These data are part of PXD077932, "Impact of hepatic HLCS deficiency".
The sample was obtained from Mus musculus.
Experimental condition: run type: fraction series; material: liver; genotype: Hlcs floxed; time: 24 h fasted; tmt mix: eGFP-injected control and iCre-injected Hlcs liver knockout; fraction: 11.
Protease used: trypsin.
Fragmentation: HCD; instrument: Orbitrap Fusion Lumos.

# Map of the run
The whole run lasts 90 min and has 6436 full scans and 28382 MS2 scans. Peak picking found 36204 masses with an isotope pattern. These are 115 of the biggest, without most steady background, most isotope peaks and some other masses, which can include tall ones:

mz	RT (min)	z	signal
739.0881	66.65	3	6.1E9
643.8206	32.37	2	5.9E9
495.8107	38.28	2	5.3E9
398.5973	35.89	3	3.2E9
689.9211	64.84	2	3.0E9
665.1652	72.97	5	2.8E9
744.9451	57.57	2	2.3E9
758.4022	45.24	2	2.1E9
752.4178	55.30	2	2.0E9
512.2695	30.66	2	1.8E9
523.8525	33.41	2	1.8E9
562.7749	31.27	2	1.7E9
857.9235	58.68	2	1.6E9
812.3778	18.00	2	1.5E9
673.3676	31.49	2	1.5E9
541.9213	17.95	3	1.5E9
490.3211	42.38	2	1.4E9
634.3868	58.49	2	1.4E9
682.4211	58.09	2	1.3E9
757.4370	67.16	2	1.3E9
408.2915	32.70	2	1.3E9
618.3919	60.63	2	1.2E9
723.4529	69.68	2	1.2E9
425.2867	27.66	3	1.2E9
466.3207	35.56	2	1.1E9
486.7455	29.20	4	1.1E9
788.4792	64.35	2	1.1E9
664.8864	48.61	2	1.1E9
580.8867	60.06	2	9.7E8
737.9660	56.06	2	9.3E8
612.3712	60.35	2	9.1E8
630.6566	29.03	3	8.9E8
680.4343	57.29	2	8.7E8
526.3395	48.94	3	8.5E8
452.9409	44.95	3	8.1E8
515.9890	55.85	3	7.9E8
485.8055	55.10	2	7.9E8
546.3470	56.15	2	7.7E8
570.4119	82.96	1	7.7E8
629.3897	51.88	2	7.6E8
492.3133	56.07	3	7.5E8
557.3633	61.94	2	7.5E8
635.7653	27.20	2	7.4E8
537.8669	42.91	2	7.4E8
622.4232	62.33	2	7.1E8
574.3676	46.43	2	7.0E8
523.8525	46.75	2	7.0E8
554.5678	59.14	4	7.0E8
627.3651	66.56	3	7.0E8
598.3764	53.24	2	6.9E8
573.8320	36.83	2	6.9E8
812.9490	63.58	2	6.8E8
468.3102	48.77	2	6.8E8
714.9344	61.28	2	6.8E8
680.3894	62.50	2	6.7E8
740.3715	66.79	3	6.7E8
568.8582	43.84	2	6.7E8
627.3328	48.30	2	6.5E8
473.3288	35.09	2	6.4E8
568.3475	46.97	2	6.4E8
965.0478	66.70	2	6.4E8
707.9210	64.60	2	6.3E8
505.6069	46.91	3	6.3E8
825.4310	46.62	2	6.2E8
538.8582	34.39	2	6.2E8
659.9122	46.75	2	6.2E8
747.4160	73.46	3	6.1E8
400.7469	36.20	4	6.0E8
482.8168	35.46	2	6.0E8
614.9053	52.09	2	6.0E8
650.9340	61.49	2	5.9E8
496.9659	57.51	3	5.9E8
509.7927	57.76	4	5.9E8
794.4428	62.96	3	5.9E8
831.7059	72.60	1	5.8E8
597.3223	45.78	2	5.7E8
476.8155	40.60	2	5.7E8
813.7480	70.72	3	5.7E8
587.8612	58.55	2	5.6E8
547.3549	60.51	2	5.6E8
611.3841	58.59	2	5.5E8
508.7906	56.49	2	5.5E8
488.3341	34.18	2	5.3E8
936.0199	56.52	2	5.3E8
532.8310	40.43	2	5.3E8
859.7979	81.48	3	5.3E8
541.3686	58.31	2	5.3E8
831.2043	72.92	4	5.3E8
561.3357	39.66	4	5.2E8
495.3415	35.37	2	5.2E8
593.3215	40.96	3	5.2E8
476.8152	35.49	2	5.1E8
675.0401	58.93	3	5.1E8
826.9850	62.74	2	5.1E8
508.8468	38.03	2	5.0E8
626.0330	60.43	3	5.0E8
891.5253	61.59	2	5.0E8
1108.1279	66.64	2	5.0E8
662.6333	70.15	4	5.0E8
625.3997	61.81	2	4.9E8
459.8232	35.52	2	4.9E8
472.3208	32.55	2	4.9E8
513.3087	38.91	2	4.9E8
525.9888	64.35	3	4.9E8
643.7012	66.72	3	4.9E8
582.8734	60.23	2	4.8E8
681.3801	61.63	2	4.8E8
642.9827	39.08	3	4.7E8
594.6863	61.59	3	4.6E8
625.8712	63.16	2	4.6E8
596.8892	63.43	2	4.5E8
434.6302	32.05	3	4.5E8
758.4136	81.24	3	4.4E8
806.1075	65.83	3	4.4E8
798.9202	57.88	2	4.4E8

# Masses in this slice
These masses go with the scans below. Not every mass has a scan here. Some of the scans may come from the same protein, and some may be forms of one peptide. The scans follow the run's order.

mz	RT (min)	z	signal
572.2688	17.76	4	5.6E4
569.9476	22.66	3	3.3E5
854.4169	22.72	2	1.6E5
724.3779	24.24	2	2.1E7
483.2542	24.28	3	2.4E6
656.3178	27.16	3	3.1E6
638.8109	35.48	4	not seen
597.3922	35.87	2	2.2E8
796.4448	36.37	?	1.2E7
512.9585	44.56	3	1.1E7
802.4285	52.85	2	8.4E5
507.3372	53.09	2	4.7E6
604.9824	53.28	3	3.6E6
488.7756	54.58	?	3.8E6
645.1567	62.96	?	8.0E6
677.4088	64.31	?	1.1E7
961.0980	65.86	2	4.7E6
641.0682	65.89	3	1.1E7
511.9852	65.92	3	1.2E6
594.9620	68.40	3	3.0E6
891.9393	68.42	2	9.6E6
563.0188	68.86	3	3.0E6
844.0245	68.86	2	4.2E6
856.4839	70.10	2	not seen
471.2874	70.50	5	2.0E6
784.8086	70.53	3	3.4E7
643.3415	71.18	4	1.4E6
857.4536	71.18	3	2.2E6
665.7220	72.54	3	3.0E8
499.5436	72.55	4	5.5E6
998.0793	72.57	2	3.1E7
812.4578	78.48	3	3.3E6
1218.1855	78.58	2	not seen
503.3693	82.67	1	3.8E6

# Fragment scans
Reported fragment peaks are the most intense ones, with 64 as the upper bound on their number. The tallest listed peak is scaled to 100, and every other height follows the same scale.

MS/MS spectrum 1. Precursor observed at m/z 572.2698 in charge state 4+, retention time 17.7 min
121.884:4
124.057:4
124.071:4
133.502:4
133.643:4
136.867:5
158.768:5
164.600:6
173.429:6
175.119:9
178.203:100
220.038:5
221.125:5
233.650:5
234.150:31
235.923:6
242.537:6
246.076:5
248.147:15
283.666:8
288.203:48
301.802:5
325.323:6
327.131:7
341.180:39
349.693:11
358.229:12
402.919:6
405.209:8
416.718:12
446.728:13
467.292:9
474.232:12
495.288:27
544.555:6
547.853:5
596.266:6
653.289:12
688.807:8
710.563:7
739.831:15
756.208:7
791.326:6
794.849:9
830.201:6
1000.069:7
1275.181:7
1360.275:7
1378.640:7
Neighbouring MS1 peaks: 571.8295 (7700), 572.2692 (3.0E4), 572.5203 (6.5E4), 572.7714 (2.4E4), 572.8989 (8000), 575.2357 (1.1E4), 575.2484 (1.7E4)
Peak annotations: 175.119 -> y1 +R | 288.203 -> y2 +L | 416.718 -> y7^2 | 474.232 -> y8^2 +D | 596.266 -> y10^2 +ED | 653.289 -> y11^2 +N | 688.807 -> y12^2 +A | 358.229 -> b1 +(+229.16)-Q | 495.288 -> b2 +H | 248.147 -> b2^2 | 283.666 -> b3^2 +A | 341.180 -> b4^2 +D | 405.209 -> b5^2 +Q | 794.849 -> y14-NH3^2 | 446.728 -> b6-H2O^2 | 467.292 -> a2
Match: (+229.16)-QHADQTANEDDSEGRDLR
Conf.: 99%

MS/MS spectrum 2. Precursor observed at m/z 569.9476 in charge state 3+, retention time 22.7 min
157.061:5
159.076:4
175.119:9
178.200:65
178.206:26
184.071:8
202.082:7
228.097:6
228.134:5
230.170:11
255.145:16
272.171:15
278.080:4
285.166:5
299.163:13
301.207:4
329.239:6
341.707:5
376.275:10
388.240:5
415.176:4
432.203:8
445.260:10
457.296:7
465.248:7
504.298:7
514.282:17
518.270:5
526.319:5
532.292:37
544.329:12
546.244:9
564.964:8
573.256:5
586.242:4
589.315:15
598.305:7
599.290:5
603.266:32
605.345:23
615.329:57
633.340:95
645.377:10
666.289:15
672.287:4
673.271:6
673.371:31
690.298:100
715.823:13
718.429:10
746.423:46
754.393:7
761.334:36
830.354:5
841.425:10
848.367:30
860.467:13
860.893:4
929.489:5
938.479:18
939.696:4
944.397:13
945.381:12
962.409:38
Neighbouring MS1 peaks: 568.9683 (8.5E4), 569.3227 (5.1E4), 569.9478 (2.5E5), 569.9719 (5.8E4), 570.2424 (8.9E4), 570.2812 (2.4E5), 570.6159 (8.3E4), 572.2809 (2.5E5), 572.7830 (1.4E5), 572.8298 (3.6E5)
Peak annotations: 175.119 -> y1 +R | 272.171 -> y2 +P | 432.203 -> y3 +C(+57.02) | 546.244 -> y4 +N | 603.266 -> y5 +G | 690.298 -> y6 +S | 761.334 -> y7 +A | 848.367 -> y8 +S | 962.409 -> y9 +N | 301.207 -> b1 +(+229.16)-A | 388.240 -> b2 +S | 445.260 -> b3 +G | 532.292 -> b4 +S | 633.340 -> b5 +T | 746.423 -> b6 +L | 860.467 -> b7 +N | 255.145 -> y2-NH3 | 415.176 -> y3-NH3 | 586.242 -> y5-NH3 | 672.287 -> y6-H2O | 673.271 -> y6-NH3 | 830.354 -> y8-H2O | 944.397 -> y9-H2O | 945.381 -> y9-NH3 | 514.282 -> b4-H2O | 615.329 -> b5-H2O | 929.489 -> b8-H2O | 504.298 -> a4 | 605.345 -> a5 | 718.429 -> a6 | 159.076 -> internal SA | 184.071 -> internal NS-H2O | 202.082 -> internal NS | 228.134 -> internal LN | 230.170 -> tag ion
Match: (+229.16)-ASGSTLNSASGNC(+57.02)PR
Conf.: 99%

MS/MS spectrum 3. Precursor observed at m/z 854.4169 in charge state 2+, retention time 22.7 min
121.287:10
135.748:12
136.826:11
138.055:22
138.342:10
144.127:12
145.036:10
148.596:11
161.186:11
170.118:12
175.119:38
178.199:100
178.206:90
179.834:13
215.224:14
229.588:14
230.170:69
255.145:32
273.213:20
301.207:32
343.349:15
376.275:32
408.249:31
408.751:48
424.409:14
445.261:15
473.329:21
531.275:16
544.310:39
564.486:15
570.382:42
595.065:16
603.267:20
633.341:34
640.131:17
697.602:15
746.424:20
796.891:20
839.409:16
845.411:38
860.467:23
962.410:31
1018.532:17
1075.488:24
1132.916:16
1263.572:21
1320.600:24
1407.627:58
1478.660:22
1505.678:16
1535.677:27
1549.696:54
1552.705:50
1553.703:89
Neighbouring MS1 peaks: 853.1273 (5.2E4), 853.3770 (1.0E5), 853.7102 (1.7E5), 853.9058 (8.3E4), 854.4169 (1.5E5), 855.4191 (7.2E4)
Same neutral mass as scan 2, at another charge and at about the same time. Recurring here: that scan's b1, b3, b5, b6, b7, y1, y5 and y9.
Peak annotations: 175.119 -> y1 +R | 603.267 -> y5 | 962.410 -> y9 | 1075.488 -> y10 +L | 1263.572 -> y12 +ST | 1320.600 -> y13 +G | 1407.627 -> y14 +S | 301.207 -> b1 +(+229.16)-A | 445.261 -> b3 +SG | 633.341 -> b5 +ST | 746.424 -> b6 +L | 860.467 -> b7 +N | 1018.532 -> b9 +SA | 255.145 -> y2-NH3 | 273.213 -> a1 | 845.411 -> precursor-H2O^2 | 230.170 -> tag ion
Match: (+229.16)-ASGSTLNSASGNC(+57.02)PR
Conf.: 99%

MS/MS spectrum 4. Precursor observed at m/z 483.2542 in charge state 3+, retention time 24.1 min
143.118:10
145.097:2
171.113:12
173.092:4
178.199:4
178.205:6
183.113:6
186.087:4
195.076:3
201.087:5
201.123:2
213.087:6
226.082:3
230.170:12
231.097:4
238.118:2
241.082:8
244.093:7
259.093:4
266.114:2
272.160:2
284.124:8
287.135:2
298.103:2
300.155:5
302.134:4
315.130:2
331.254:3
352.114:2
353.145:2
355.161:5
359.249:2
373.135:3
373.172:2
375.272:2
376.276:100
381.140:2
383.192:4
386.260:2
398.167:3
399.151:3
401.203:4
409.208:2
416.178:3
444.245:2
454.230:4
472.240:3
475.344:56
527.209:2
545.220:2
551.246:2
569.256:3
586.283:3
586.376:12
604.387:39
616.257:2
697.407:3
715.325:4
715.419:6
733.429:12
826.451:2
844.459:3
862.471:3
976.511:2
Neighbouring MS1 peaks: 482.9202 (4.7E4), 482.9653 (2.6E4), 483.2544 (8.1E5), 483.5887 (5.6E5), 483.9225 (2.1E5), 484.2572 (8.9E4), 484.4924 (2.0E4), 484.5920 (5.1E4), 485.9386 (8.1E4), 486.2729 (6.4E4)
Peak annotations: 376.276 -> y1 +K(+229.16) | 475.344 -> y2 +V | 604.387 -> y3 +E | 733.429 -> y4 +E | 862.471 -> y5 +E | 976.511 -> y6 +N | 171.113 -> b2 +VA | 300.155 -> b3 +E | 401.203 -> b4 +T | 472.240 -> b5 +A | 586.283 -> b6 +N | 715.325 -> b7 +E | 359.249 -> y1-NH3 | 586.376 -> y3-H2O | 715.419 -> y4-H2O | 844.459 -> y5-H2O | 383.192 -> b4-H2O | 454.230 -> b5-H2O | 569.256 -> b6-NH3 | 143.118 -> a2 | 272.160 -> a3 | 444.245 -> a5 | 145.097 -> internal TA-CO | 173.092 -> internal TA | 186.087 -> internal AN | 201.087 -> internal AE | 213.087 -> internal ET-H2O | 226.082 -> internal NE-H2O | 231.097 -> internal ET | 241.082 -> internal EE-H2O | 244.093 -> internal NE | 259.093 -> internal EE | 284.124 -> internal AET-H2O | 287.135 -> internal TAN | 302.134 -> internal AET | 315.130 -> internal ANE | 373.135 -> internal NEE | 373.172 -> internal AETA | 416.178 -> internal ETAN | 230.170 -> tag ion
Match: VAETANEEEVK(+229.16)
Conf.: 99%

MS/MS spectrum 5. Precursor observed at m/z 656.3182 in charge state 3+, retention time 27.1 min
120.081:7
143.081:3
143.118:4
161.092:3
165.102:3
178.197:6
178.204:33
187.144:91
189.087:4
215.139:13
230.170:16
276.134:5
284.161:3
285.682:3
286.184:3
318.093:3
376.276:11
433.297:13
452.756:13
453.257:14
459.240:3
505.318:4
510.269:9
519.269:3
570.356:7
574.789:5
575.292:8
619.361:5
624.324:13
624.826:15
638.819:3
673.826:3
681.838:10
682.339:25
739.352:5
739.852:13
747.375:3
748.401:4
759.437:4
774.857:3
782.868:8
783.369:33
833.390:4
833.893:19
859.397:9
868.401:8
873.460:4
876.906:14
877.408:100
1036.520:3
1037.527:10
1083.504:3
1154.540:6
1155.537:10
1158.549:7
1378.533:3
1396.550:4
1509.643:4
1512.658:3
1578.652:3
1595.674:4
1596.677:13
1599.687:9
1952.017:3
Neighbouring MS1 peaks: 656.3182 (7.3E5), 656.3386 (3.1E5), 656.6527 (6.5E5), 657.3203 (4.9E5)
Peak annotations: -
Match: no reliable match

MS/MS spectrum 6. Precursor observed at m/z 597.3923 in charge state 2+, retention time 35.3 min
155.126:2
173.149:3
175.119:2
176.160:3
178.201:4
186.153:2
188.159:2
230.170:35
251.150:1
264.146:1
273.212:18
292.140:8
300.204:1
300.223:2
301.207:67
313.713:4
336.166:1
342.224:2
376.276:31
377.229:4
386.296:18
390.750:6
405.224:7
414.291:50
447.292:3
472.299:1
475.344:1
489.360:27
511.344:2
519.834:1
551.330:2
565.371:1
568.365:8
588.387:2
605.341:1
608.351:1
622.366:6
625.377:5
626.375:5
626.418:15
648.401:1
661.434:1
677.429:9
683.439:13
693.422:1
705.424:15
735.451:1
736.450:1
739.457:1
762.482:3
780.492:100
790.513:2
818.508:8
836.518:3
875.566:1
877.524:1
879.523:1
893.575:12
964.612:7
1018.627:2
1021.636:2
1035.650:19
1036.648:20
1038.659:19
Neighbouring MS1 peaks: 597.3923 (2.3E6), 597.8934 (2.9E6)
Peak annotations: 376.276 -> y1 +K(+229.16) | 489.360 -> y2 +L | 626.418 -> y3 +H | 683.439 -> y4 +G | 342.224 -> y4^2 | 780.492 -> y5 +P | 390.750 -> y5^2 | 893.575 -> y6 +L | 447.292 -> y6^2 | 301.207 -> b1 +(+229.16)-A | 414.291 -> b2 +L | 511.344 -> b3 +P | 568.365 -> b4 +G | 705.424 -> b5 +H | 818.508 -> b6 +L | 273.212 -> a1 | 386.296 -> a2 | 677.429 -> a5 | 790.513 -> a6 | 588.387 -> precursor-H2O^2 | 251.150 -> internal HL | 292.140 -> internal PGH | 405.224 -> internal LPGH | 230.170 -> tag ion
Match: (+229.16)-ALPGHLK(+229.16)
Conf.: 75%
Next best: something else 25%

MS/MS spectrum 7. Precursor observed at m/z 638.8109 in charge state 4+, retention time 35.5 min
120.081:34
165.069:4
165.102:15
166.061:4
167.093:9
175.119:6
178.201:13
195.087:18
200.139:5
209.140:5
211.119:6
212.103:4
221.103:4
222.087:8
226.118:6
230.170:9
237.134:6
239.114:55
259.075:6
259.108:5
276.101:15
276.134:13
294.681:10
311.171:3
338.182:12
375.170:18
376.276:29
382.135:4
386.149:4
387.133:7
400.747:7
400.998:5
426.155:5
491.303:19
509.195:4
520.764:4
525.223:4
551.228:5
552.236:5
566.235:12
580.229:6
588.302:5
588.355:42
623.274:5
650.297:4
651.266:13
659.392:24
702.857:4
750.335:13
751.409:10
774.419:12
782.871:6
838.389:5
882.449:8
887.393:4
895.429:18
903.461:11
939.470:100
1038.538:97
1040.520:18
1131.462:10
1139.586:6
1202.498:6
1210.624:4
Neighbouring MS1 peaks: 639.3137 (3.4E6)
Peak annotations: 376.276 -> y1 +K(+229.16) | 491.303 -> y2 +D | 588.355 -> y3 +P | 294.681 -> y3^2 | 659.392 -> y4 +A | 774.419 -> y5 +D | 903.461 -> y6 +E | 1040.520 -> y7 +H | 520.764 -> y7^2 | 1139.586 -> y8 +V | 1210.624 -> y9 +A | 702.857 -> y11^2 +GH | 782.871 -> y12^2 +C(+57.02) | 895.429 -> y14^2 +PQ | 276.134 -> b2 +FQ | 551.228 -> b4 +M(+15.99)Q | 650.297 -> b5 +V | 838.389 -> y13-NH3^2 | 259.108 -> b2-NH3 | 375.170 -> internal M(+15.99)QV | 382.135 -> internal HED | 386.149 -> internal PQC(+57.02) | 426.155 -> internal C(+57.02)GHA | 580.229 -> internal PQC(+57.02)GH | 651.266 -> internal PQC(+57.02)GHA | 120.081 -> imm(F) | 230.170 -> tag ion
Match: FQM(+15.99)QVLPQC(+57.02)GHAVHEDAPDK(+229.16)
Conf.: 99%

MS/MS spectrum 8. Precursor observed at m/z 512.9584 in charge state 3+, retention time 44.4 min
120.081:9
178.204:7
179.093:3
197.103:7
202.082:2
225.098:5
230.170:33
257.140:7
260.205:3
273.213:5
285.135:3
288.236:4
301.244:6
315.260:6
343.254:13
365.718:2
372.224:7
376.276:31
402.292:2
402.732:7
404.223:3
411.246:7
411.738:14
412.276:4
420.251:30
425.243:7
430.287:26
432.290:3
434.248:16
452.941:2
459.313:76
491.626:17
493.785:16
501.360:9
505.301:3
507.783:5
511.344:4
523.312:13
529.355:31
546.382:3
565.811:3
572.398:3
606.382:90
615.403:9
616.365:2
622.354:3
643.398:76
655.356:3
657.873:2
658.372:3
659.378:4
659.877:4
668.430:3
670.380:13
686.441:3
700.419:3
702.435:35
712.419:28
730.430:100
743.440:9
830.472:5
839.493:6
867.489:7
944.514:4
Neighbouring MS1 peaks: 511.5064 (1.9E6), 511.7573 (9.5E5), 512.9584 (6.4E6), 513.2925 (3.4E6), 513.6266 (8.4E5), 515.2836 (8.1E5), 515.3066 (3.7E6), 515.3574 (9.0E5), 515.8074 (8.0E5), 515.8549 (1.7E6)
Peak annotations: 376.276 -> y1 +K(+229.16) | 523.312 -> y2 +M(+15.99) | 670.380 -> y3 +F | 404.223 -> y4^2 +H | 343.254 -> b1 +(+229.16)-L | 430.287 -> b2 +S | 529.355 -> b3 +V | 643.398 -> b4 +N | 730.430 -> b5 +S | 867.489 -> b6 +H | 434.248 -> b6^2 | 507.783 -> b7^2 +F | 459.313 -> y2-CH4SO | 505.301 -> y2-H2O | 606.382 -> y3-CH4SO | 743.440 -> y4-CH4SO | 372.224 -> y4-CH4SO^2 | 830.472 -> y5-CH4SO | 944.514 -> y6-CH4SO | 412.276 -> b2-H2O | 511.344 -> b3-H2O | 712.419 -> b5-H2O | 425.243 -> b6-H2O^2 | 315.260 -> a1 | 402.292 -> a2 | 501.360 -> a3 | 615.403 -> a4 | 702.435 -> a5 | 839.493 -> a6 | 491.626 -> precursor-CH4SO^3 | 197.103 -> internal SH-CO | 202.082 -> internal NS | 225.098 -> internal SH | 257.140 -> internal HF-CO | 285.135 -> internal HF | 120.081 -> imm(F) | 230.170 -> tag ion
Match: (+229.16)-LSVNSHFM(+15.99)K(+229.16)
Conf.: 99%

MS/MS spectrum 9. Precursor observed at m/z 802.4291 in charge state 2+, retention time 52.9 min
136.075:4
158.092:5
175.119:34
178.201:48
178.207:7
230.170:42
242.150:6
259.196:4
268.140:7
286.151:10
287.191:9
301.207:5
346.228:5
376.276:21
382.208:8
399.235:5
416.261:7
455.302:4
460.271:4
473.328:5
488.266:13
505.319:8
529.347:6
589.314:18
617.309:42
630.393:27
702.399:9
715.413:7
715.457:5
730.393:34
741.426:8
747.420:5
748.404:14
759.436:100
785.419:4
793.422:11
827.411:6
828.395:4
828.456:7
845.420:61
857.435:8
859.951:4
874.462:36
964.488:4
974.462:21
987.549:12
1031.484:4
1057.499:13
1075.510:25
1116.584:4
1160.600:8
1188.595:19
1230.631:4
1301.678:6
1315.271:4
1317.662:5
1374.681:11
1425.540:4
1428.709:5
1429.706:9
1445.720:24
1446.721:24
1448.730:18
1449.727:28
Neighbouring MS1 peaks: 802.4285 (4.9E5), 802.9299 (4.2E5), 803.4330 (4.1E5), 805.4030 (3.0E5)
Peak annotations: 175.119 -> y1 +R | 416.261 -> y3 +LQ | 529.347 -> y4 +L | 630.393 -> y5 +T | 759.436 -> y6 +E | 874.462 -> y7 +N(+0.98) | 987.549 -> y8 +L | 1116.584 -> y9 +E | 1230.631 -> y10 +N | 1317.662 -> y11 +S | 287.191 -> b1 +(+229.16)-G | 488.266 -> b3 +SN | 617.309 -> b4 +E | 730.393 -> b5 +L | 845.420 -> b6 +N(+0.98) | 974.462 -> b7 +E | 1075.510 -> b8 +T | 1188.595 -> b9 +L | 1301.678 -> b10 +L | 158.092 -> y1-NH3 | 286.151 -> y2-NH3 | 399.235 -> y3-NH3 | 741.426 -> y6-H2O | 857.435 -> y7-NH3 | 827.411 -> b6-H2O | 828.395 -> b6-NH3 | 1057.499 -> b8-H2O | 259.196 -> a1 | 346.228 -> a2 | 460.271 -> a3 | 589.314 -> a4 | 702.399 -> a5 | 1160.600 -> a9 | 793.422 -> precursor-H2O^2 | 242.150 -> internal LQ | 230.170 -> tag ion
Match: (+229.16)-GSNELN(+0.98)ETLLQR
Conf.: 99%

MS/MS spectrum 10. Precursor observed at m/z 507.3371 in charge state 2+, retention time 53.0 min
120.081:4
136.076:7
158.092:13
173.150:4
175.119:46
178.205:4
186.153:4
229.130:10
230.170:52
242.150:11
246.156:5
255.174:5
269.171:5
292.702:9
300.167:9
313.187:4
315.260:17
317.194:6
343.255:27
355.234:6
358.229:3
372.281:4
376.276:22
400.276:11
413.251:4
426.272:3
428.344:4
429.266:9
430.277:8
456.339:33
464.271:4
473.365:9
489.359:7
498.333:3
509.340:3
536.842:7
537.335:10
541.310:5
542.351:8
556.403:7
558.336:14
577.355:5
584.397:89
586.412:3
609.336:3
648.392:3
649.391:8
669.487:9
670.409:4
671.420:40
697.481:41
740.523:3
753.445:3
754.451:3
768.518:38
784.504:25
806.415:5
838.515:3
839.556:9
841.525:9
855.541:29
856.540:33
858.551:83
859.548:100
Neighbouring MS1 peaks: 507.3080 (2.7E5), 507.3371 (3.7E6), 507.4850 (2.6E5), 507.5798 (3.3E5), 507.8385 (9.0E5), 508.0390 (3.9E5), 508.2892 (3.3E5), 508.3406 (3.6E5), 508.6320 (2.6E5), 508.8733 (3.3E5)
Peak annotations: 175.119 -> y1 +R | 246.156 -> y2 +A | 317.194 -> y3 +A | 430.277 -> y4 +I | 558.336 -> y5 +Q | 671.420 -> y6 +I | 343.255 -> b1 +(+229.16)-L | 456.339 -> b2 +I | 584.397 -> b3 +Q | 697.481 -> b4 +I | 768.518 -> b5 +A | 839.556 -> b6 +A | 158.092 -> y1-NH3 | 229.130 -> y2-NH3 | 300.167 -> y3-NH3 | 413.251 -> y4-NH3 | 541.310 -> y5-NH3 | 315.260 -> a1 | 428.344 -> a2 | 556.403 -> a3 | 669.487 -> a4 | 740.523 -> a5 | 498.333 -> precursor-H2O^2 | 242.150 -> internal IQ | 313.187 -> internal QIA | 355.234 -> internal IQI | 426.272 -> internal IQIA | 230.170 -> tag ion
Match: (+229.16)-LIQIAAR
Conf.: 95%

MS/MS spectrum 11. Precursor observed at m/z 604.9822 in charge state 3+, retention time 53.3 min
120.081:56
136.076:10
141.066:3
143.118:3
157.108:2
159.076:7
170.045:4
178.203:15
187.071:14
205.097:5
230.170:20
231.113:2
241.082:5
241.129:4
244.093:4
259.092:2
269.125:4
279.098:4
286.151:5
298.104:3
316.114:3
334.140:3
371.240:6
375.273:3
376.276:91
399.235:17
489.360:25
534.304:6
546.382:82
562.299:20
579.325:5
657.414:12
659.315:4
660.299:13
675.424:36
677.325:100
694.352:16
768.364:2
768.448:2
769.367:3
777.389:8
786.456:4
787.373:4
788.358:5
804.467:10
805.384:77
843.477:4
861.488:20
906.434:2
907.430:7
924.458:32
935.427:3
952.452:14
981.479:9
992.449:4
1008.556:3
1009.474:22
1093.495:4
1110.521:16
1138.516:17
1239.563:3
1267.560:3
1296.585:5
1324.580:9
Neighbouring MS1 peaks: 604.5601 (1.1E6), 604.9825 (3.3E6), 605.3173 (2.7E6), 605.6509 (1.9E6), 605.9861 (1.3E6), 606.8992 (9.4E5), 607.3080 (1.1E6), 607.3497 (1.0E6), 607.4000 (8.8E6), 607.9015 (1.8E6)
Peak annotations: 376.276 -> y1 +K(+229.16) | 489.360 -> y2 +L | 546.382 -> y3 +G | 675.424 -> y4 +E | 804.467 -> y5 +E | 861.488 -> y6 +G | 1008.556 -> y7 +F | 286.151 -> b2 +RE | 399.235 -> b3 +I | 562.299 -> b4 +Y | 677.325 -> b5 +D | 805.384 -> b6 +Q | 952.452 -> b7 +F | 1009.474 -> b8 +G | 1138.516 -> b9 +E | 1267.560 -> b10 +E | 1324.580 -> b11 +G | 657.414 -> y4-H2O | 786.456 -> y5-H2O | 843.477 -> y6-H2O | 269.125 -> b2-NH3 | 659.315 -> b5-H2O | 660.299 -> b5-NH3 | 787.373 -> b6-H2O | 788.358 -> b6-NH3 | 935.427 -> b7-NH3 | 992.449 -> b8-NH3 | 371.240 -> a3 | 534.304 -> a4 | 777.389 -> a6 | 924.458 -> a7 | 981.479 -> a8 | 1110.521 -> a9 | 1239.563 -> a10 | 1296.585 -> a11 | 159.076 -> internal GE-CO | 187.071 -> internal GE | 205.097 -> internal FG | 241.082 -> internal EE-H2O | 244.093 -> internal DQ | 259.092 -> internal EE | 279.098 -> internal YD | 298.104 -> internal GEE-H2O | 316.114 -> internal GEE | 334.140 -> internal FGE | 120.081 -> imm(F) | 136.076 -> imm(Y) | 230.170 -> tag ion
Match: REIYDQFGEEGLK(+229.16)
Conf.: 99%

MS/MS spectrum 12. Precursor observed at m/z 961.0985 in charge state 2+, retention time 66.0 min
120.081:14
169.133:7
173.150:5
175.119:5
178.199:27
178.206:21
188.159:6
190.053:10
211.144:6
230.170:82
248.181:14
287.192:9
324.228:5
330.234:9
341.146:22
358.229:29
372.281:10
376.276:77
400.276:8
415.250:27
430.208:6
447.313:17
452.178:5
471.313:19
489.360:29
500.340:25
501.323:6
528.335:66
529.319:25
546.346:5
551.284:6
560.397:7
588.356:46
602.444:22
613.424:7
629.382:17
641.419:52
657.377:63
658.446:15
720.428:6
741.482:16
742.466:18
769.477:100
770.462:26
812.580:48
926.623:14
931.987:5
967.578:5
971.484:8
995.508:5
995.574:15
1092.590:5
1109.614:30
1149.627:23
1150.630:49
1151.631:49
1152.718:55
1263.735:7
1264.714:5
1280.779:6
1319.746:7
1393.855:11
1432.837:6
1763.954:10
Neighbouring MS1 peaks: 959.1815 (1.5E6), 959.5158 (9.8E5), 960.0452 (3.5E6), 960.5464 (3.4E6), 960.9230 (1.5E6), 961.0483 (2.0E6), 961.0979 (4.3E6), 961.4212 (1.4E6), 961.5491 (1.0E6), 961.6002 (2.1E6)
Peak annotations: 376.276 -> y1 +K(+229.16) | 489.360 -> y2 +L | 602.444 -> y3 +L | 812.580 -> y5 +PL | 926.623 -> y6 +N | 1152.718 -> y8 +PE | 1280.779 -> y9 +Q | 1393.855 -> y10 +L | 358.229 -> b1 +(+229.16)-Q | 415.250 -> b2 +G | 528.335 -> b3 +L | 641.419 -> b4 +L | 769.477 -> b5 +Q | 995.574 -> b7 +PE | 1109.614 -> b8 +N | 1319.746 -> b10 +PL | 1432.837 -> b11 +L | 1092.590 -> b8-NH3 | 330.234 -> a1 | 500.340 -> a3 | 613.424 -> a4 | 741.482 -> a5 | 967.578 -> a7 | 211.144 -> internal PL | 324.228 -> internal PLL | 341.146 -> internal PEN | 551.284 -> internal PENPL | 230.170 -> tag ion
Match: (+229.16)-QGLLQPENPLLLK(+229.16)
Conf.: 99%
Probable second peptide in the scan: (+229.16)-GLEQIPGFQC(+57.02)LAK(+229.16) (2+, m/z 960.04): 400.276 -> b2 | 447.313 -> y2 | 529.319 -> b3 | 560.397 -> y3 | 657.377 -> b4 | 720.428 -> y4 | 770.462 -> b5 | 1149.627 -> y8

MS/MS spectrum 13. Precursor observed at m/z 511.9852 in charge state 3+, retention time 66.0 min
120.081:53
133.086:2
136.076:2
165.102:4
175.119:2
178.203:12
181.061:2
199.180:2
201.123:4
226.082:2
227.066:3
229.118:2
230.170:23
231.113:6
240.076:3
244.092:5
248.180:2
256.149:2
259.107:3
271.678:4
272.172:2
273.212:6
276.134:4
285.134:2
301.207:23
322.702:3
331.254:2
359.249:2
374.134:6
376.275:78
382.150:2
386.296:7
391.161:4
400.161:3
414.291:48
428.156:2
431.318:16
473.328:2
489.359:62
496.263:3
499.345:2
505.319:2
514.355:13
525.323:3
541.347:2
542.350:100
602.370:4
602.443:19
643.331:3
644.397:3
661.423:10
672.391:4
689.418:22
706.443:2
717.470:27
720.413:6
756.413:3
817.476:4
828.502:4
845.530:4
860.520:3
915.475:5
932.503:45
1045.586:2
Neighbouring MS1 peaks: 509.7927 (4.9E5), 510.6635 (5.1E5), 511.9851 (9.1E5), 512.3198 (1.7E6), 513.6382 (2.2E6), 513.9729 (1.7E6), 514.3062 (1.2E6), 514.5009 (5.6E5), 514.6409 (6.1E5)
Peak annotations: 376.275 -> y1 +K(+229.16) | 489.359 -> y2 +I | 602.443 -> y3 +L | 717.470 -> y4 +D | 845.530 -> y5 +Q | 301.207 -> b1 +(+229.16)-A | 414.291 -> b2 +L | 542.350 -> b3 +Q | 689.418 -> b4 +F | 817.476 -> b5 +Q | 932.503 -> b6 +D | 1045.586 -> b7 +L | 359.249 -> y1-NH3 | 828.502 -> y5-NH3 | 525.323 -> b3-NH3 | 672.391 -> b4-NH3 | 915.475 -> b6-NH3 | 273.212 -> a1 | 386.296 -> a2 | 514.355 -> a3 | 661.423 -> a4 | 201.123 -> internal DL-CO | 229.118 -> internal DL | 244.092 -> internal QD | 276.134 -> internal QF | 391.161 -> internal FQD | 120.081 -> imm(F) | 230.170 -> tag ion
Match: (+229.16)-ALQFQDLIK(+229.16)
Conf.: 99%

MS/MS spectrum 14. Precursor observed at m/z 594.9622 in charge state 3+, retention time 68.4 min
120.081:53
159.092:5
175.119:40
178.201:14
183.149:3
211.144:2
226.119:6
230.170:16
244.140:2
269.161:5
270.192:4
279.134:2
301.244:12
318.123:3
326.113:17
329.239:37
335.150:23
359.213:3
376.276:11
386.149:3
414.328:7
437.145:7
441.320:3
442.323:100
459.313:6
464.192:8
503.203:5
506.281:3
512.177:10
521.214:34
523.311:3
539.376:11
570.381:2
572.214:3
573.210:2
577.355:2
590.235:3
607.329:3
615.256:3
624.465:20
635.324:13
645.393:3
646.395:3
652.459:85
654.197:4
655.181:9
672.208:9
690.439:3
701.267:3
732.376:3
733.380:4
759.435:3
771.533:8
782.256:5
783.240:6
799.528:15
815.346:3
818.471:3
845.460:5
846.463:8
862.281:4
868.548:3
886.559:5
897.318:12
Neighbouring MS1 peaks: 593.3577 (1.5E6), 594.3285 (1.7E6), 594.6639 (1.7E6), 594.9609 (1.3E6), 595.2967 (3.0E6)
Peak annotations: 175.119 -> y1 +R | 335.150 -> y2 +C(+57.02) | 464.192 -> y3 +E | 521.214 -> y4 +G | 672.208 -> y5 +C(+47.98) | 897.318 -> y7 +PQ | 329.239 -> b1 +(+229.16)-V | 442.323 -> b2 +I | 539.376 -> b3 +P | 652.459 -> b4 +L | 799.528 -> b5 +F | 886.559 -> b6 +S | 318.123 -> y2-NH3 | 503.203 -> y4-H2O | 654.197 -> y5-H2O | 655.181 -> y5-NH3 | 782.256 -> y6-H2O | 783.240 -> y6-NH3 | 868.548 -> b6-H2O | 301.244 -> a1 | 414.328 -> a2 | 624.465 -> a4 | 771.533 -> a5 | 183.149 -> internal IP-CO | 211.144 -> internal IP | 226.119 -> internal PQ | 120.081 -> imm(F) | 230.170 -> tag ion
Match: (+229.16)-VIPLFSPQC(+47.98)GEC(+57.02)R
Conf.: 90%

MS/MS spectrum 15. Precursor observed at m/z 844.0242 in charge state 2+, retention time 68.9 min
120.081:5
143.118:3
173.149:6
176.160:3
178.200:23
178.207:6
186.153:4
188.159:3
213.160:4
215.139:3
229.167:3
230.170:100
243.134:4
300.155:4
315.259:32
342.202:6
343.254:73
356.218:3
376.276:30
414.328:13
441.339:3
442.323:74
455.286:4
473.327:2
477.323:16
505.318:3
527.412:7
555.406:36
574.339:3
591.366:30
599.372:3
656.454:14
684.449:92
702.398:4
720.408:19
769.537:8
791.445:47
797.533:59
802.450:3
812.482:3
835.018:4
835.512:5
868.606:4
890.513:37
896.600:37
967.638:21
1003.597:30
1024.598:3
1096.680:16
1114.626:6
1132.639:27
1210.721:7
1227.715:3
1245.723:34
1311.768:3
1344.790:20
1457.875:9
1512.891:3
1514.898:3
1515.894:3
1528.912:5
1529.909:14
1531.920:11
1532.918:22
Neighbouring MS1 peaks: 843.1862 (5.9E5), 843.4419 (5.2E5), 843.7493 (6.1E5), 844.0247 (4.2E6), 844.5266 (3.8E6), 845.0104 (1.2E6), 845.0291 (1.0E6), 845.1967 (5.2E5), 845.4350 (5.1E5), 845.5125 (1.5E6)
Peak annotations: 376.276 -> y1 +K(+229.16) | 477.323 -> y2 +T | 591.366 -> y3 +N | 720.408 -> y4 +E | 791.445 -> y5 +A | 890.513 -> y6 +V | 1003.597 -> y7 +I | 1132.639 -> y8 +E | 1245.723 -> y9 +I | 1344.790 -> y10 +V | 343.254 -> b1 +(+229.16)-L | 442.323 -> b2 +V | 555.406 -> b3 +I | 684.449 -> b4 +E | 797.533 -> b5 +I | 896.600 -> b6 +V | 967.638 -> b7 +A | 1096.680 -> b8 +E | 1210.721 -> b9 +N | 1311.768 -> b10 +T | 574.339 -> y3-NH3 | 702.398 -> y4-H2O | 1114.626 -> y8-H2O | 1227.715 -> y9-H2O | 315.259 -> a1 | 414.328 -> a2 | 527.412 -> a3 | 656.454 -> a4 | 769.537 -> a5 | 868.606 -> a6 | 835.018 -> precursor-H2O^2 | 835.512 -> precursor-NH3^2 | 213.160 -> internal VI | 215.139 -> internal IE-CO | 243.134 -> internal IE | 300.155 -> internal VAE | 342.202 -> internal VIE | 356.218 -> internal IEI | 455.286 -> internal VIEI | 230.170 -> tag ion
Match: (+229.16)-LVIEIVAENTK(+229.16)
Conf.: 99%

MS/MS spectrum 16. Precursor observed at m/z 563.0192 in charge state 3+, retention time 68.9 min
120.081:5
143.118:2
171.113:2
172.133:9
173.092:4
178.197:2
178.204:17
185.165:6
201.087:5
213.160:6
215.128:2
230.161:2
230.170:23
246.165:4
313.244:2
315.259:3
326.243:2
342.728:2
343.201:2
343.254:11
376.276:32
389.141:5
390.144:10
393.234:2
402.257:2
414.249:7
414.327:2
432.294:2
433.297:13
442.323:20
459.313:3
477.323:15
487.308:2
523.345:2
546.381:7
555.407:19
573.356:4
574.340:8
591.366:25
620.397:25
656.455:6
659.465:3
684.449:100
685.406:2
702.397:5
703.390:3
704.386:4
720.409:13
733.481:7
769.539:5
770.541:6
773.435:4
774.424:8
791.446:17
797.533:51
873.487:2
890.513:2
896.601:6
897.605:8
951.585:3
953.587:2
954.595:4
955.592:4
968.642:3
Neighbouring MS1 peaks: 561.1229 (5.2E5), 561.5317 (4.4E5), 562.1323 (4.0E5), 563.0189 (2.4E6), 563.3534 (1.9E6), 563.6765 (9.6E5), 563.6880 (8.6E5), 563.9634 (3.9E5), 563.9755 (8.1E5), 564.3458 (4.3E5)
Same neutral mass as scan 15, in a different charge state and at about the same time. Recurring here: that scan's b5, b6, y1, y2, y3, y4, y5 and y6.
Peak annotations: 376.276 -> y1 +K(+229.16) | 477.323 -> y2 +T | 591.366 -> y3 +N | 720.409 -> y4 +E | 791.446 -> y5 +A | 890.513 -> y6 +V | 343.254 -> b1 +(+229.16)-L | 442.323 -> b2 +V | 555.407 -> b3 +I | 684.449 -> b4 +E | 797.533 -> b5 +I | 896.601 -> b6 +V | 459.313 -> y2-H2O | 230.161 -> y2-H2O^2 | 573.356 -> y3-H2O | 574.340 -> y3-NH3 | 702.397 -> y4-H2O | 773.435 -> y5-H2O | 774.424 -> y5-NH3 | 873.487 -> y6-NH3 | 315.259 -> a1 | 414.327 -> a2 | 656.455 -> a4 | 769.539 -> a5 | 143.118 -> internal VA-CO | 171.113 -> internal VA | 173.092 -> internal AE-CO | 185.165 -> internal VI-CO | 201.087 -> internal AE | 213.160 -> internal VI | 230.170 -> tag ion
Match: (+229.16)-LVIEIVAENTK(+229.16)
Conf.: 99%

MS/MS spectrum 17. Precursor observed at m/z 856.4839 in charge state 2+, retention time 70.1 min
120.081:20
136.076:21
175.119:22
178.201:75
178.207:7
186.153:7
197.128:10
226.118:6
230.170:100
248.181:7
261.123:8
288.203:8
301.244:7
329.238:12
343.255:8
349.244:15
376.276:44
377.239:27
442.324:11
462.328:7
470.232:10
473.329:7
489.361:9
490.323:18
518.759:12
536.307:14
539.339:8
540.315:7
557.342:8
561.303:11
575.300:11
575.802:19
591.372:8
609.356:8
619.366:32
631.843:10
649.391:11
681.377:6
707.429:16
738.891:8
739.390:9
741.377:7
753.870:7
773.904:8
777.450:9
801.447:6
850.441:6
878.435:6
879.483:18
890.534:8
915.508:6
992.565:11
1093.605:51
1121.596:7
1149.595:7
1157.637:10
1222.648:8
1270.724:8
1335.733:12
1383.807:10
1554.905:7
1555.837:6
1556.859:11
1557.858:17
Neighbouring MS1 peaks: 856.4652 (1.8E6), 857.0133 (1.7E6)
Peak annotations: 175.119 -> y1 +R | 557.342 -> y5 | 1093.605 -> y9 | 1222.648 -> y10 +E | 1335.733 -> y11 +L | 377.239 -> b1 +(+229.16)-F | 490.323 -> b2 +L | 619.366 -> b3 +E | 879.483 -> b5 +PY | 992.565 -> b6 +I | 540.315 -> y5-NH3 | 349.244 -> a1 | 462.328 -> a2 | 591.372 -> a3 | 120.081 -> imm(F) | 136.076 -> imm(Y) | 230.170 -> tag ion
Match: (+229.16)-FLEPYIYPVVSR
Conf.: 99%

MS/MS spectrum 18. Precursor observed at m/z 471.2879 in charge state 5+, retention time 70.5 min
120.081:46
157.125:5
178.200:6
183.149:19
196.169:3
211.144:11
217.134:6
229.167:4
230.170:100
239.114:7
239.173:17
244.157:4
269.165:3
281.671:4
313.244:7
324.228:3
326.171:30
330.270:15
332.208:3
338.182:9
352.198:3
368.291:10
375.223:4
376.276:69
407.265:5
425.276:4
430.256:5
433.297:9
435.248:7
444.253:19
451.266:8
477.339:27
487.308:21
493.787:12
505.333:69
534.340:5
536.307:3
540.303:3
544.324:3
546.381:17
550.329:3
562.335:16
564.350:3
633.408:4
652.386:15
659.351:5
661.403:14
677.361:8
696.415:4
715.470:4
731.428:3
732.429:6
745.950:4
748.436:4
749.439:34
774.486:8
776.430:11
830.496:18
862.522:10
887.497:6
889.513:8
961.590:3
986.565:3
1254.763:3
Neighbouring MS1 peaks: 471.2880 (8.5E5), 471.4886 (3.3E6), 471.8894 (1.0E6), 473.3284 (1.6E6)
Peak annotations: 376.276 -> y1 +K(+229.16) | 652.386 -> y3 +FE | 749.439 -> y4 +P | 375.223 -> y4^2 | 862.522 -> y5 +L | 961.590 -> y6 +V | 505.333 -> b2 +K(+229.16)F | 715.470 -> b4 +PL | 830.496 -> b5 +D | 1254.763 -> b9 | 696.415 -> b10^2 +H | 745.950 -> b11^2 +V | 487.308 -> y2-H2O | 244.157 -> y2-H2O^2 | 731.428 -> y4-H2O | 330.270 -> a1 | 477.339 -> a2 | 183.149 -> internal PL-CO | 211.144 -> internal PL | 239.114 -> internal TH | 324.228 -> internal PLI | 326.171 -> internal PLD | 338.182 -> internal THV | 352.198 -> internal ITH | 425.276 -> internal PLIT | 451.266 -> internal ITHV | 536.307 -> internal PLDPL | 562.335 -> internal PLITH | 661.403 -> internal PLITHV | 120.081 -> imm(F) | 230.170 -> tag ion
Match: K(+229.16)FPLDPLITHVLPFEK(+229.16)
Conf.: 95%

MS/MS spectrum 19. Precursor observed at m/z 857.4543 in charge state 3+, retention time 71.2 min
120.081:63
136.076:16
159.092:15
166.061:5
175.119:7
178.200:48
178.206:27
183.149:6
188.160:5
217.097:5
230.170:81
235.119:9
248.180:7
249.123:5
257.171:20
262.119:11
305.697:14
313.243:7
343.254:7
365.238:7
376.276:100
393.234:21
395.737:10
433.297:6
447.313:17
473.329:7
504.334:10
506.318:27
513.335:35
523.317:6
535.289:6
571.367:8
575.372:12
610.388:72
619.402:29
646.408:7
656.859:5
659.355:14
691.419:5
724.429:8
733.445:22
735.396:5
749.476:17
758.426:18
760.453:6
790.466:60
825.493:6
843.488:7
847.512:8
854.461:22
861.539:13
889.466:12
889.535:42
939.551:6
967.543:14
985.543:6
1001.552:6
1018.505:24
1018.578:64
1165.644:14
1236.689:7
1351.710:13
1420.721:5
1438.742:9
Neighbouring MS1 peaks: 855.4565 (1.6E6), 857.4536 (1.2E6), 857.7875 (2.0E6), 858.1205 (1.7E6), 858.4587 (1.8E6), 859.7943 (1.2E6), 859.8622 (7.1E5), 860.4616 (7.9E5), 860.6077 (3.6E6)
Peak annotations: 376.276 -> y1 +K(+229.16) | 513.335 -> y2 +H | 257.171 -> y2^2 | 610.388 -> y3 +P | 305.697 -> y3^2 | 724.429 -> y4 +N | 985.543 -> y6 +NF | 393.234 -> b1 +(+229.16)-Y | 506.318 -> b2 +L | 619.402 -> b3 +L | 733.445 -> b4 +N | 790.466 -> b5 +G | 889.535 -> b6 +V | 1018.578 -> b7 +E | 1165.644 -> b8 +F | 1236.689 -> b9 +A | 1351.710 -> b10 +D | 1438.742 -> b11 +S | 1001.552 -> b7-NH3 | 1420.721 -> b11-H2O | 365.238 -> a1 | 861.539 -> a6 | 235.119 -> internal PH | 262.119 -> internal FN | 120.081 -> imm(F) | 136.076 -> imm(Y) | 230.170 -> tag ion
Match: (+229.16)-YLLNGVEFADSFNFNPHK(+229.16)
Conf.: 99%

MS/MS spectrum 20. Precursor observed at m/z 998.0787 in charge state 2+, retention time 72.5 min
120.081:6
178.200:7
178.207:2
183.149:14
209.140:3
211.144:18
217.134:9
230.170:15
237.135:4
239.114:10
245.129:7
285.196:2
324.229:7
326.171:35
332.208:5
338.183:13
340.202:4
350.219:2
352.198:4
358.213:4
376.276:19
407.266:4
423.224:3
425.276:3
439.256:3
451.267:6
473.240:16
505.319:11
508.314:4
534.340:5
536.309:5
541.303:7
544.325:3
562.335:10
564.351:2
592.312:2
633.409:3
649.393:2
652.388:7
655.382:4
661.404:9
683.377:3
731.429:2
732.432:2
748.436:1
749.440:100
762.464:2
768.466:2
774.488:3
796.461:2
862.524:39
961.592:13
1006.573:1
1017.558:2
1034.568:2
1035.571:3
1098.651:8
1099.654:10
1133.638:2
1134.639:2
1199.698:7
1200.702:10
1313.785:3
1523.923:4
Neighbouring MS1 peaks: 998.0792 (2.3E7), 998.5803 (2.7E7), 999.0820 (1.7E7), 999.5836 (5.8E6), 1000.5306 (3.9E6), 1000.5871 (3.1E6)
Compared with scan 18, this peptide measures about 357.26 Da lighter. Recurring here: scan 18's y1, y3, y4, y5 and y6. Shifted by that mass: that scan's b4 to 358.213 (b3 here), b5 to 473.240 (b4 here).
Peak annotations: 376.276 -> y1 +K(+229.16) | 505.319 -> y2 +E | 652.388 -> y3 +F | 749.440 -> y4 +P | 862.524 -> y5 +L | 961.592 -> y6 +V | 1098.651 -> y7 +H | 1199.698 -> y8 +T | 245.129 -> b2 +FP | 358.213 -> b3 +L | 473.240 -> b4 +D | 683.377 -> b6 +PL | 796.461 -> b7 +I | 1034.568 -> b9 +TH | 1133.638 -> b10 +V | 731.429 -> y4-H2O | 340.202 -> b3-H2O | 217.134 -> a2 | 655.382 -> a6 | 768.466 -> a7 | 1006.573 -> a9 | 183.149 -> internal PL-CO | 209.140 -> internal HV-CO | 211.144 -> internal PL | 237.135 -> internal HV | 239.114 -> internal TH | 324.229 -> internal PLI | 326.171 -> internal PLD | 338.183 -> internal THV | 350.219 -> internal HVL | 352.198 -> internal ITH | 423.224 -> internal PLDP | 425.276 -> internal PLIT | 439.256 -> internal LDPL | 451.267 -> internal ITHV | 536.309 -> internal PLDPL | 562.335 -> internal PLITH | 649.393 -> internal PLDPLI | 661.404 -> internal PLITHV | 120.081 -> imm(F) | 230.170 -> tag ion | 1099.654 -> y7 M+1 | 1134.639 -> b10 M+1 | 1200.702 -> y8 M+1
Match: FPLDPLITHVLPFEK(+229.16)
Conf.: 99%

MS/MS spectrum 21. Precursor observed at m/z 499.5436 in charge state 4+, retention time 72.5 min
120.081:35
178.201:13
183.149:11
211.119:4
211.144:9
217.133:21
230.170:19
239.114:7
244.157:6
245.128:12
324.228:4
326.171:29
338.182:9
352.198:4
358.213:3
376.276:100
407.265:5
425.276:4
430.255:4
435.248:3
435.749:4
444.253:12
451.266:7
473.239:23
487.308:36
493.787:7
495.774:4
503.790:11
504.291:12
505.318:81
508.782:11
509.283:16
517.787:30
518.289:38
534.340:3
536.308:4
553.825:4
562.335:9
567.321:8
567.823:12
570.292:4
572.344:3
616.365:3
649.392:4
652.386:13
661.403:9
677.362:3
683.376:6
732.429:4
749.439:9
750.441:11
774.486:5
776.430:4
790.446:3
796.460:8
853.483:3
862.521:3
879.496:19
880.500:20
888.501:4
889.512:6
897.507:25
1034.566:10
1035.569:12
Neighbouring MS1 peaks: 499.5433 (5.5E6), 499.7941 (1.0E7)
Same neutral mass as scan 20, at another charge and at about the same time. Recurring here: that scan's b6, b7, b9, y1, y2, y3, y4 and y5.
Peak annotations: 376.276 -> y1 +K(+229.16) | 505.318 -> y2 +E | 652.386 -> y3 +F | 749.439 -> y4 +P | 862.521 -> y5 +L | 245.128 -> b2 +FP | 358.213 -> b3 +L | 473.239 -> b4 +D | 570.292 -> b5 +P | 683.376 -> b6 +L | 796.460 -> b7 +I | 897.507 -> b8 +T | 1034.566 -> b9 +H | 517.787 -> b9^2 | 567.321 -> b10^2 +V | 487.308 -> y2-H2O | 244.157 -> y2-H2O^2 | 879.496 -> b8-H2O | 508.782 -> b9-H2O^2 | 217.133 -> a2 | 183.149 -> internal PL-CO | 211.119 -> internal TH-CO | 211.144 -> internal PL | 239.114 -> internal TH | 324.228 -> internal PLI | 326.171 -> internal PLD | 338.182 -> internal THV | 352.198 -> internal ITH | 425.276 -> internal PLIT | 451.266 -> internal ITHV | 536.308 -> internal PLDPL | 562.335 -> internal PLITH | 649.392 -> internal PLDPLI | 661.403 -> internal PLITHV | 120.081 -> imm(F) | 230.170 -> tag ion | 518.289 -> b9^2 M+1 | 880.500 -> b8-H2O M+1 | 1035.569 -> b9 M+1
Match: FPLDPLITHVLPFEK(+229.16)
Conf.: 95%

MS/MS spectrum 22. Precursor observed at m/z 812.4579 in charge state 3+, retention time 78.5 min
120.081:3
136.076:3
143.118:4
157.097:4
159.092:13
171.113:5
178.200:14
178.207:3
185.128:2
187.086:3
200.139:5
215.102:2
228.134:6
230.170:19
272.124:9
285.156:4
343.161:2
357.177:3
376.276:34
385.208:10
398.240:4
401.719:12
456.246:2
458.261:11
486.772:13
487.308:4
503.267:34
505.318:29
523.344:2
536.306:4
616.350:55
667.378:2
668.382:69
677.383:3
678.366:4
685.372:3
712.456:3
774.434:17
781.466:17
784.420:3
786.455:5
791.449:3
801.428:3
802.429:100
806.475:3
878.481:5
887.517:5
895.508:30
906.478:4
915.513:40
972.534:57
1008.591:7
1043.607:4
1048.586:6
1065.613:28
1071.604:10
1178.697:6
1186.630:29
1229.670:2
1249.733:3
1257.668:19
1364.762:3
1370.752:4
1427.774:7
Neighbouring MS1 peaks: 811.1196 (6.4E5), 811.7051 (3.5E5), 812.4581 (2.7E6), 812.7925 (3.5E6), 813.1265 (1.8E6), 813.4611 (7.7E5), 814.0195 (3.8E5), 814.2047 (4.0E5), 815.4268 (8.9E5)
Peak annotations: 376.276 -> y1 +K(+229.16) | 505.318 -> y2 +E | 668.382 -> y3 +Y | 781.466 -> y4 +I | 895.508 -> y5 +N | 1008.591 -> y6 +L | 1065.613 -> y7 +G | 1178.697 -> y8 +L | 1249.733 -> y9 +A | 1364.762 -> y10 +D | 503.267 -> b3 +(+229.16)-GTD | 616.350 -> b4 +L | 802.429 -> b5 +W | 915.513 -> b6 +L | 972.534 -> b7 +G | 1071.604 -> b8 +V | 1186.630 -> b9 +D | 1257.668 -> b10 +A | 1370.752 -> b11 +L | 1427.774 -> b12 +G | 487.308 -> y2-H2O | 878.481 -> y5-NH3 | 1048.586 -> y7-NH3 | 784.420 -> b5-H2O | 774.434 -> a5 | 887.517 -> a6 | 1043.607 -> a8 | 1229.670 -> a10 | 143.118 -> internal LG-CO | 157.097 -> internal GV | 171.113 -> internal LG | 185.128 -> internal AL | 200.139 -> internal LN-CO | 215.102 -> internal VD | 228.134 -> internal LN | 272.124 -> internal GVD | 285.156 -> internal GLN | 343.161 -> internal GVDA | 357.177 -> internal DALG | 385.208 -> internal LGVD | 398.240 -> internal LGLN | 136.076 -> imm(Y) | 159.092 -> imm(W) | 230.170 -> tag ion
Match: (+229.16)-GTDLWLGVDALGLNIYEK(+229.16)
Conf.: 99%

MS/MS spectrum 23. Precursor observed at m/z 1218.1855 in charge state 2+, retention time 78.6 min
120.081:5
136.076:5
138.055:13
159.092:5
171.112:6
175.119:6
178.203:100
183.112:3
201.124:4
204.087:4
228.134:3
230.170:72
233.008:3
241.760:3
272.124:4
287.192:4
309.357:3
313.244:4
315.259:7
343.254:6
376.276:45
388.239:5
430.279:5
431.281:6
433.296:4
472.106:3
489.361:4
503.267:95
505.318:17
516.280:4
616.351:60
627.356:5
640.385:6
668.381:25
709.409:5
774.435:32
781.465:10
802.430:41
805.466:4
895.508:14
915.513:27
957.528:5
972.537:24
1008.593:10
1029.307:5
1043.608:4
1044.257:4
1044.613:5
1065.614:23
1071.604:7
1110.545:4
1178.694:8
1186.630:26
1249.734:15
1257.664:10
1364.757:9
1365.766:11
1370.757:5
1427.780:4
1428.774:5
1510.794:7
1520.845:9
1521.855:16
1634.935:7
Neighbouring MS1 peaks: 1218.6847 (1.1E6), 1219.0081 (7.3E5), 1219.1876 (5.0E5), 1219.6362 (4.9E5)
Same neutral mass as scan 22, in a different charge state and at about the same time. The peaks in common include scan 22's y3, y4, y5, y6, y7, y8, y9 and y10.
Peak annotations: 376.276 -> y1 +K(+229.16) | 505.318 -> y2 +E | 668.381 -> y3 +Y | 781.465 -> y4 +I | 895.508 -> y5 +N | 1008.593 -> y6 +L | 1065.614 -> y7 +G | 1178.694 -> y8 +L | 1249.734 -> y9 +A | 1364.757 -> y10 +D | 1520.845 -> y12 +GV | 287.192 -> b1 +(+229.16)-G | 388.239 -> b2 +T | 503.267 -> b3 +D | 616.351 -> b4 +L | 802.430 -> b5 +W | 915.513 -> b6 +L | 972.537 -> b7 +G | 1071.604 -> b8 +V | 1186.630 -> b9 +D | 1257.664 -> b10 +A | 1370.757 -> b11 +L | 1427.780 -> b12 +G | 774.435 -> a5 | 1043.608 -> a8 | 171.112 -> internal LG | 228.134 -> internal LN | 272.124 -> internal GVD | 136.076 -> imm(Y) | 159.092 -> imm(W) | 230.170 -> tag ion | 1044.613 -> a8 M+1 | 1365.766 -> y10 M+1 | 1428.774 -> b12 M+1
Match: (+229.16)-GTDLWLGVDALGLNIYEK(+229.16)
Conf.: 99%

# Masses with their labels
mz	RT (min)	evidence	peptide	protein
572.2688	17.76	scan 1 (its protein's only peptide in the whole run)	(+229.16)-QHADQTANEDDSEGRDLR	Nr1h4 (rests on one peptide)
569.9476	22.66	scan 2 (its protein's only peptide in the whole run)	(+229.16)-ASGSTLNSASGNC(+57.02)PR	Dcaf5 (rests on one peptide)
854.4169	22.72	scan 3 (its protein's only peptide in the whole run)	(+229.16)-ASGSTLNSASGNC(+57.02)PR	Dcaf5 (rests on one peptide)
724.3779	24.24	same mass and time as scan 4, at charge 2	VAETANEEEVK(+229.16)	Abce1
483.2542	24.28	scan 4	VAETANEEEVK(+229.16)	Abce1
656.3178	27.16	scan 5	not assigned	-
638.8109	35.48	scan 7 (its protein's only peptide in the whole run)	FQM(+15.99)QVLPQC(+57.02)GHAVHEDAPDK(+229.16)	Ppme1 (rests on one peptide)
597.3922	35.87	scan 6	(+229.16)-ALPGHLK(+229.16) (uncertain)	Gstp1 (or a close relative), if the peptide is right
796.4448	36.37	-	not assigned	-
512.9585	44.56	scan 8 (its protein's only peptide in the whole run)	(+229.16)-LSVNSHFM(+15.99)K(+229.16)	Ndufab1 (rests on one peptide)
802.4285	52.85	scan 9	(+229.16)-GSNELN(+0.98)ETLLQR	Ddc
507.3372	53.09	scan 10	(+229.16)-LIQIAAR	Hnrnpul1
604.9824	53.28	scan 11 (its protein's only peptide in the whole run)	REIYDQFGEEGLK(+229.16)	Dnajb4 (rests on one peptide)
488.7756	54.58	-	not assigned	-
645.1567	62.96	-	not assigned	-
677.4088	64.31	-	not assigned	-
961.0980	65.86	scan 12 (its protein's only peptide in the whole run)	(+229.16)-QGLLQPENPLLLK(+229.16)	Cyp3a13 (rests on one peptide)
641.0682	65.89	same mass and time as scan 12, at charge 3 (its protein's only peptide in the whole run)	(+229.16)-QGLLQPENPLLLK(+229.16)	Cyp3a13 (rests on one peptide)
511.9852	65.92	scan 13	(+229.16)-ALQFQDLIK(+229.16)	Igtp
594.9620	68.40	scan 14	(+229.16)-VIPLFSPQC(+47.98)GEC(+57.02)R	Adh1
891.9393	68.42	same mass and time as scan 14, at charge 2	(+229.16)-VIPLFSPQC(+47.98)GEC(+57.02)R	Adh1
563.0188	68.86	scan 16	(+229.16)-LVIEIVAENTK(+229.16)	Igtp
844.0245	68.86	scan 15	(+229.16)-LVIEIVAENTK(+229.16)	Igtp
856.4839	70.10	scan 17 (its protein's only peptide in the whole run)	(+229.16)-FLEPYIYPVVSR	UPF0729 protein C18orf32 homolog (Q91WE4) (rests on one peptide)
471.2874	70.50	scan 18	K(+229.16)FPLDPLITHVLPFEK(+229.16)	Adh1
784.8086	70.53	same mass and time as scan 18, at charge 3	K(+229.16)FPLDPLITHVLPFEK(+229.16)	Adh1
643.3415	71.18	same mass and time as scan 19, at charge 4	(+229.16)-YLLNGVEFADSFNFNPHK(+229.16)	Ddc
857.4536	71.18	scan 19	(+229.16)-YLLNGVEFADSFNFNPHK(+229.16)	Ddc
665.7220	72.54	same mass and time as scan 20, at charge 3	FPLDPLITHVLPFEK(+229.16)	Adh1
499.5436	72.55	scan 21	FPLDPLITHVLPFEK(+229.16)	Adh1
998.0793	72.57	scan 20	FPLDPLITHVLPFEK(+229.16)	Adh1
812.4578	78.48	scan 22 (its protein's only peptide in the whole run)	(+229.16)-GTDLWLGVDALGLNIYEK(+229.16)	Ezr (rests on one peptide)
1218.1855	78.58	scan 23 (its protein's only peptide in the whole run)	(+229.16)-GTDLWLGVDALGLNIYEK(+229.16)	Ezr (rests on one peptide)
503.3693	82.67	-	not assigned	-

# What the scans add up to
- Scans 9 and 19: 2 peptides of Aromatic-L-amino-acid decarboxylase (Ddc, O88533). These scans cover residues 286-303 and 415-426 of its 480 residues.
- Scans 13, 15 and 16: 2 peptides of Immunity-related GTPase family M protein 3 (Igtp, Q9DCE9). These scans cover residues 345-353 and 396-406 of its 423 residues.
- Scans 14, 18, 20 and 21: 3 peptides of Alcohol dehydrogenase 1 (Adh1, P00329). These scans cover residues 90-102 and 340-355 of its 375 residues.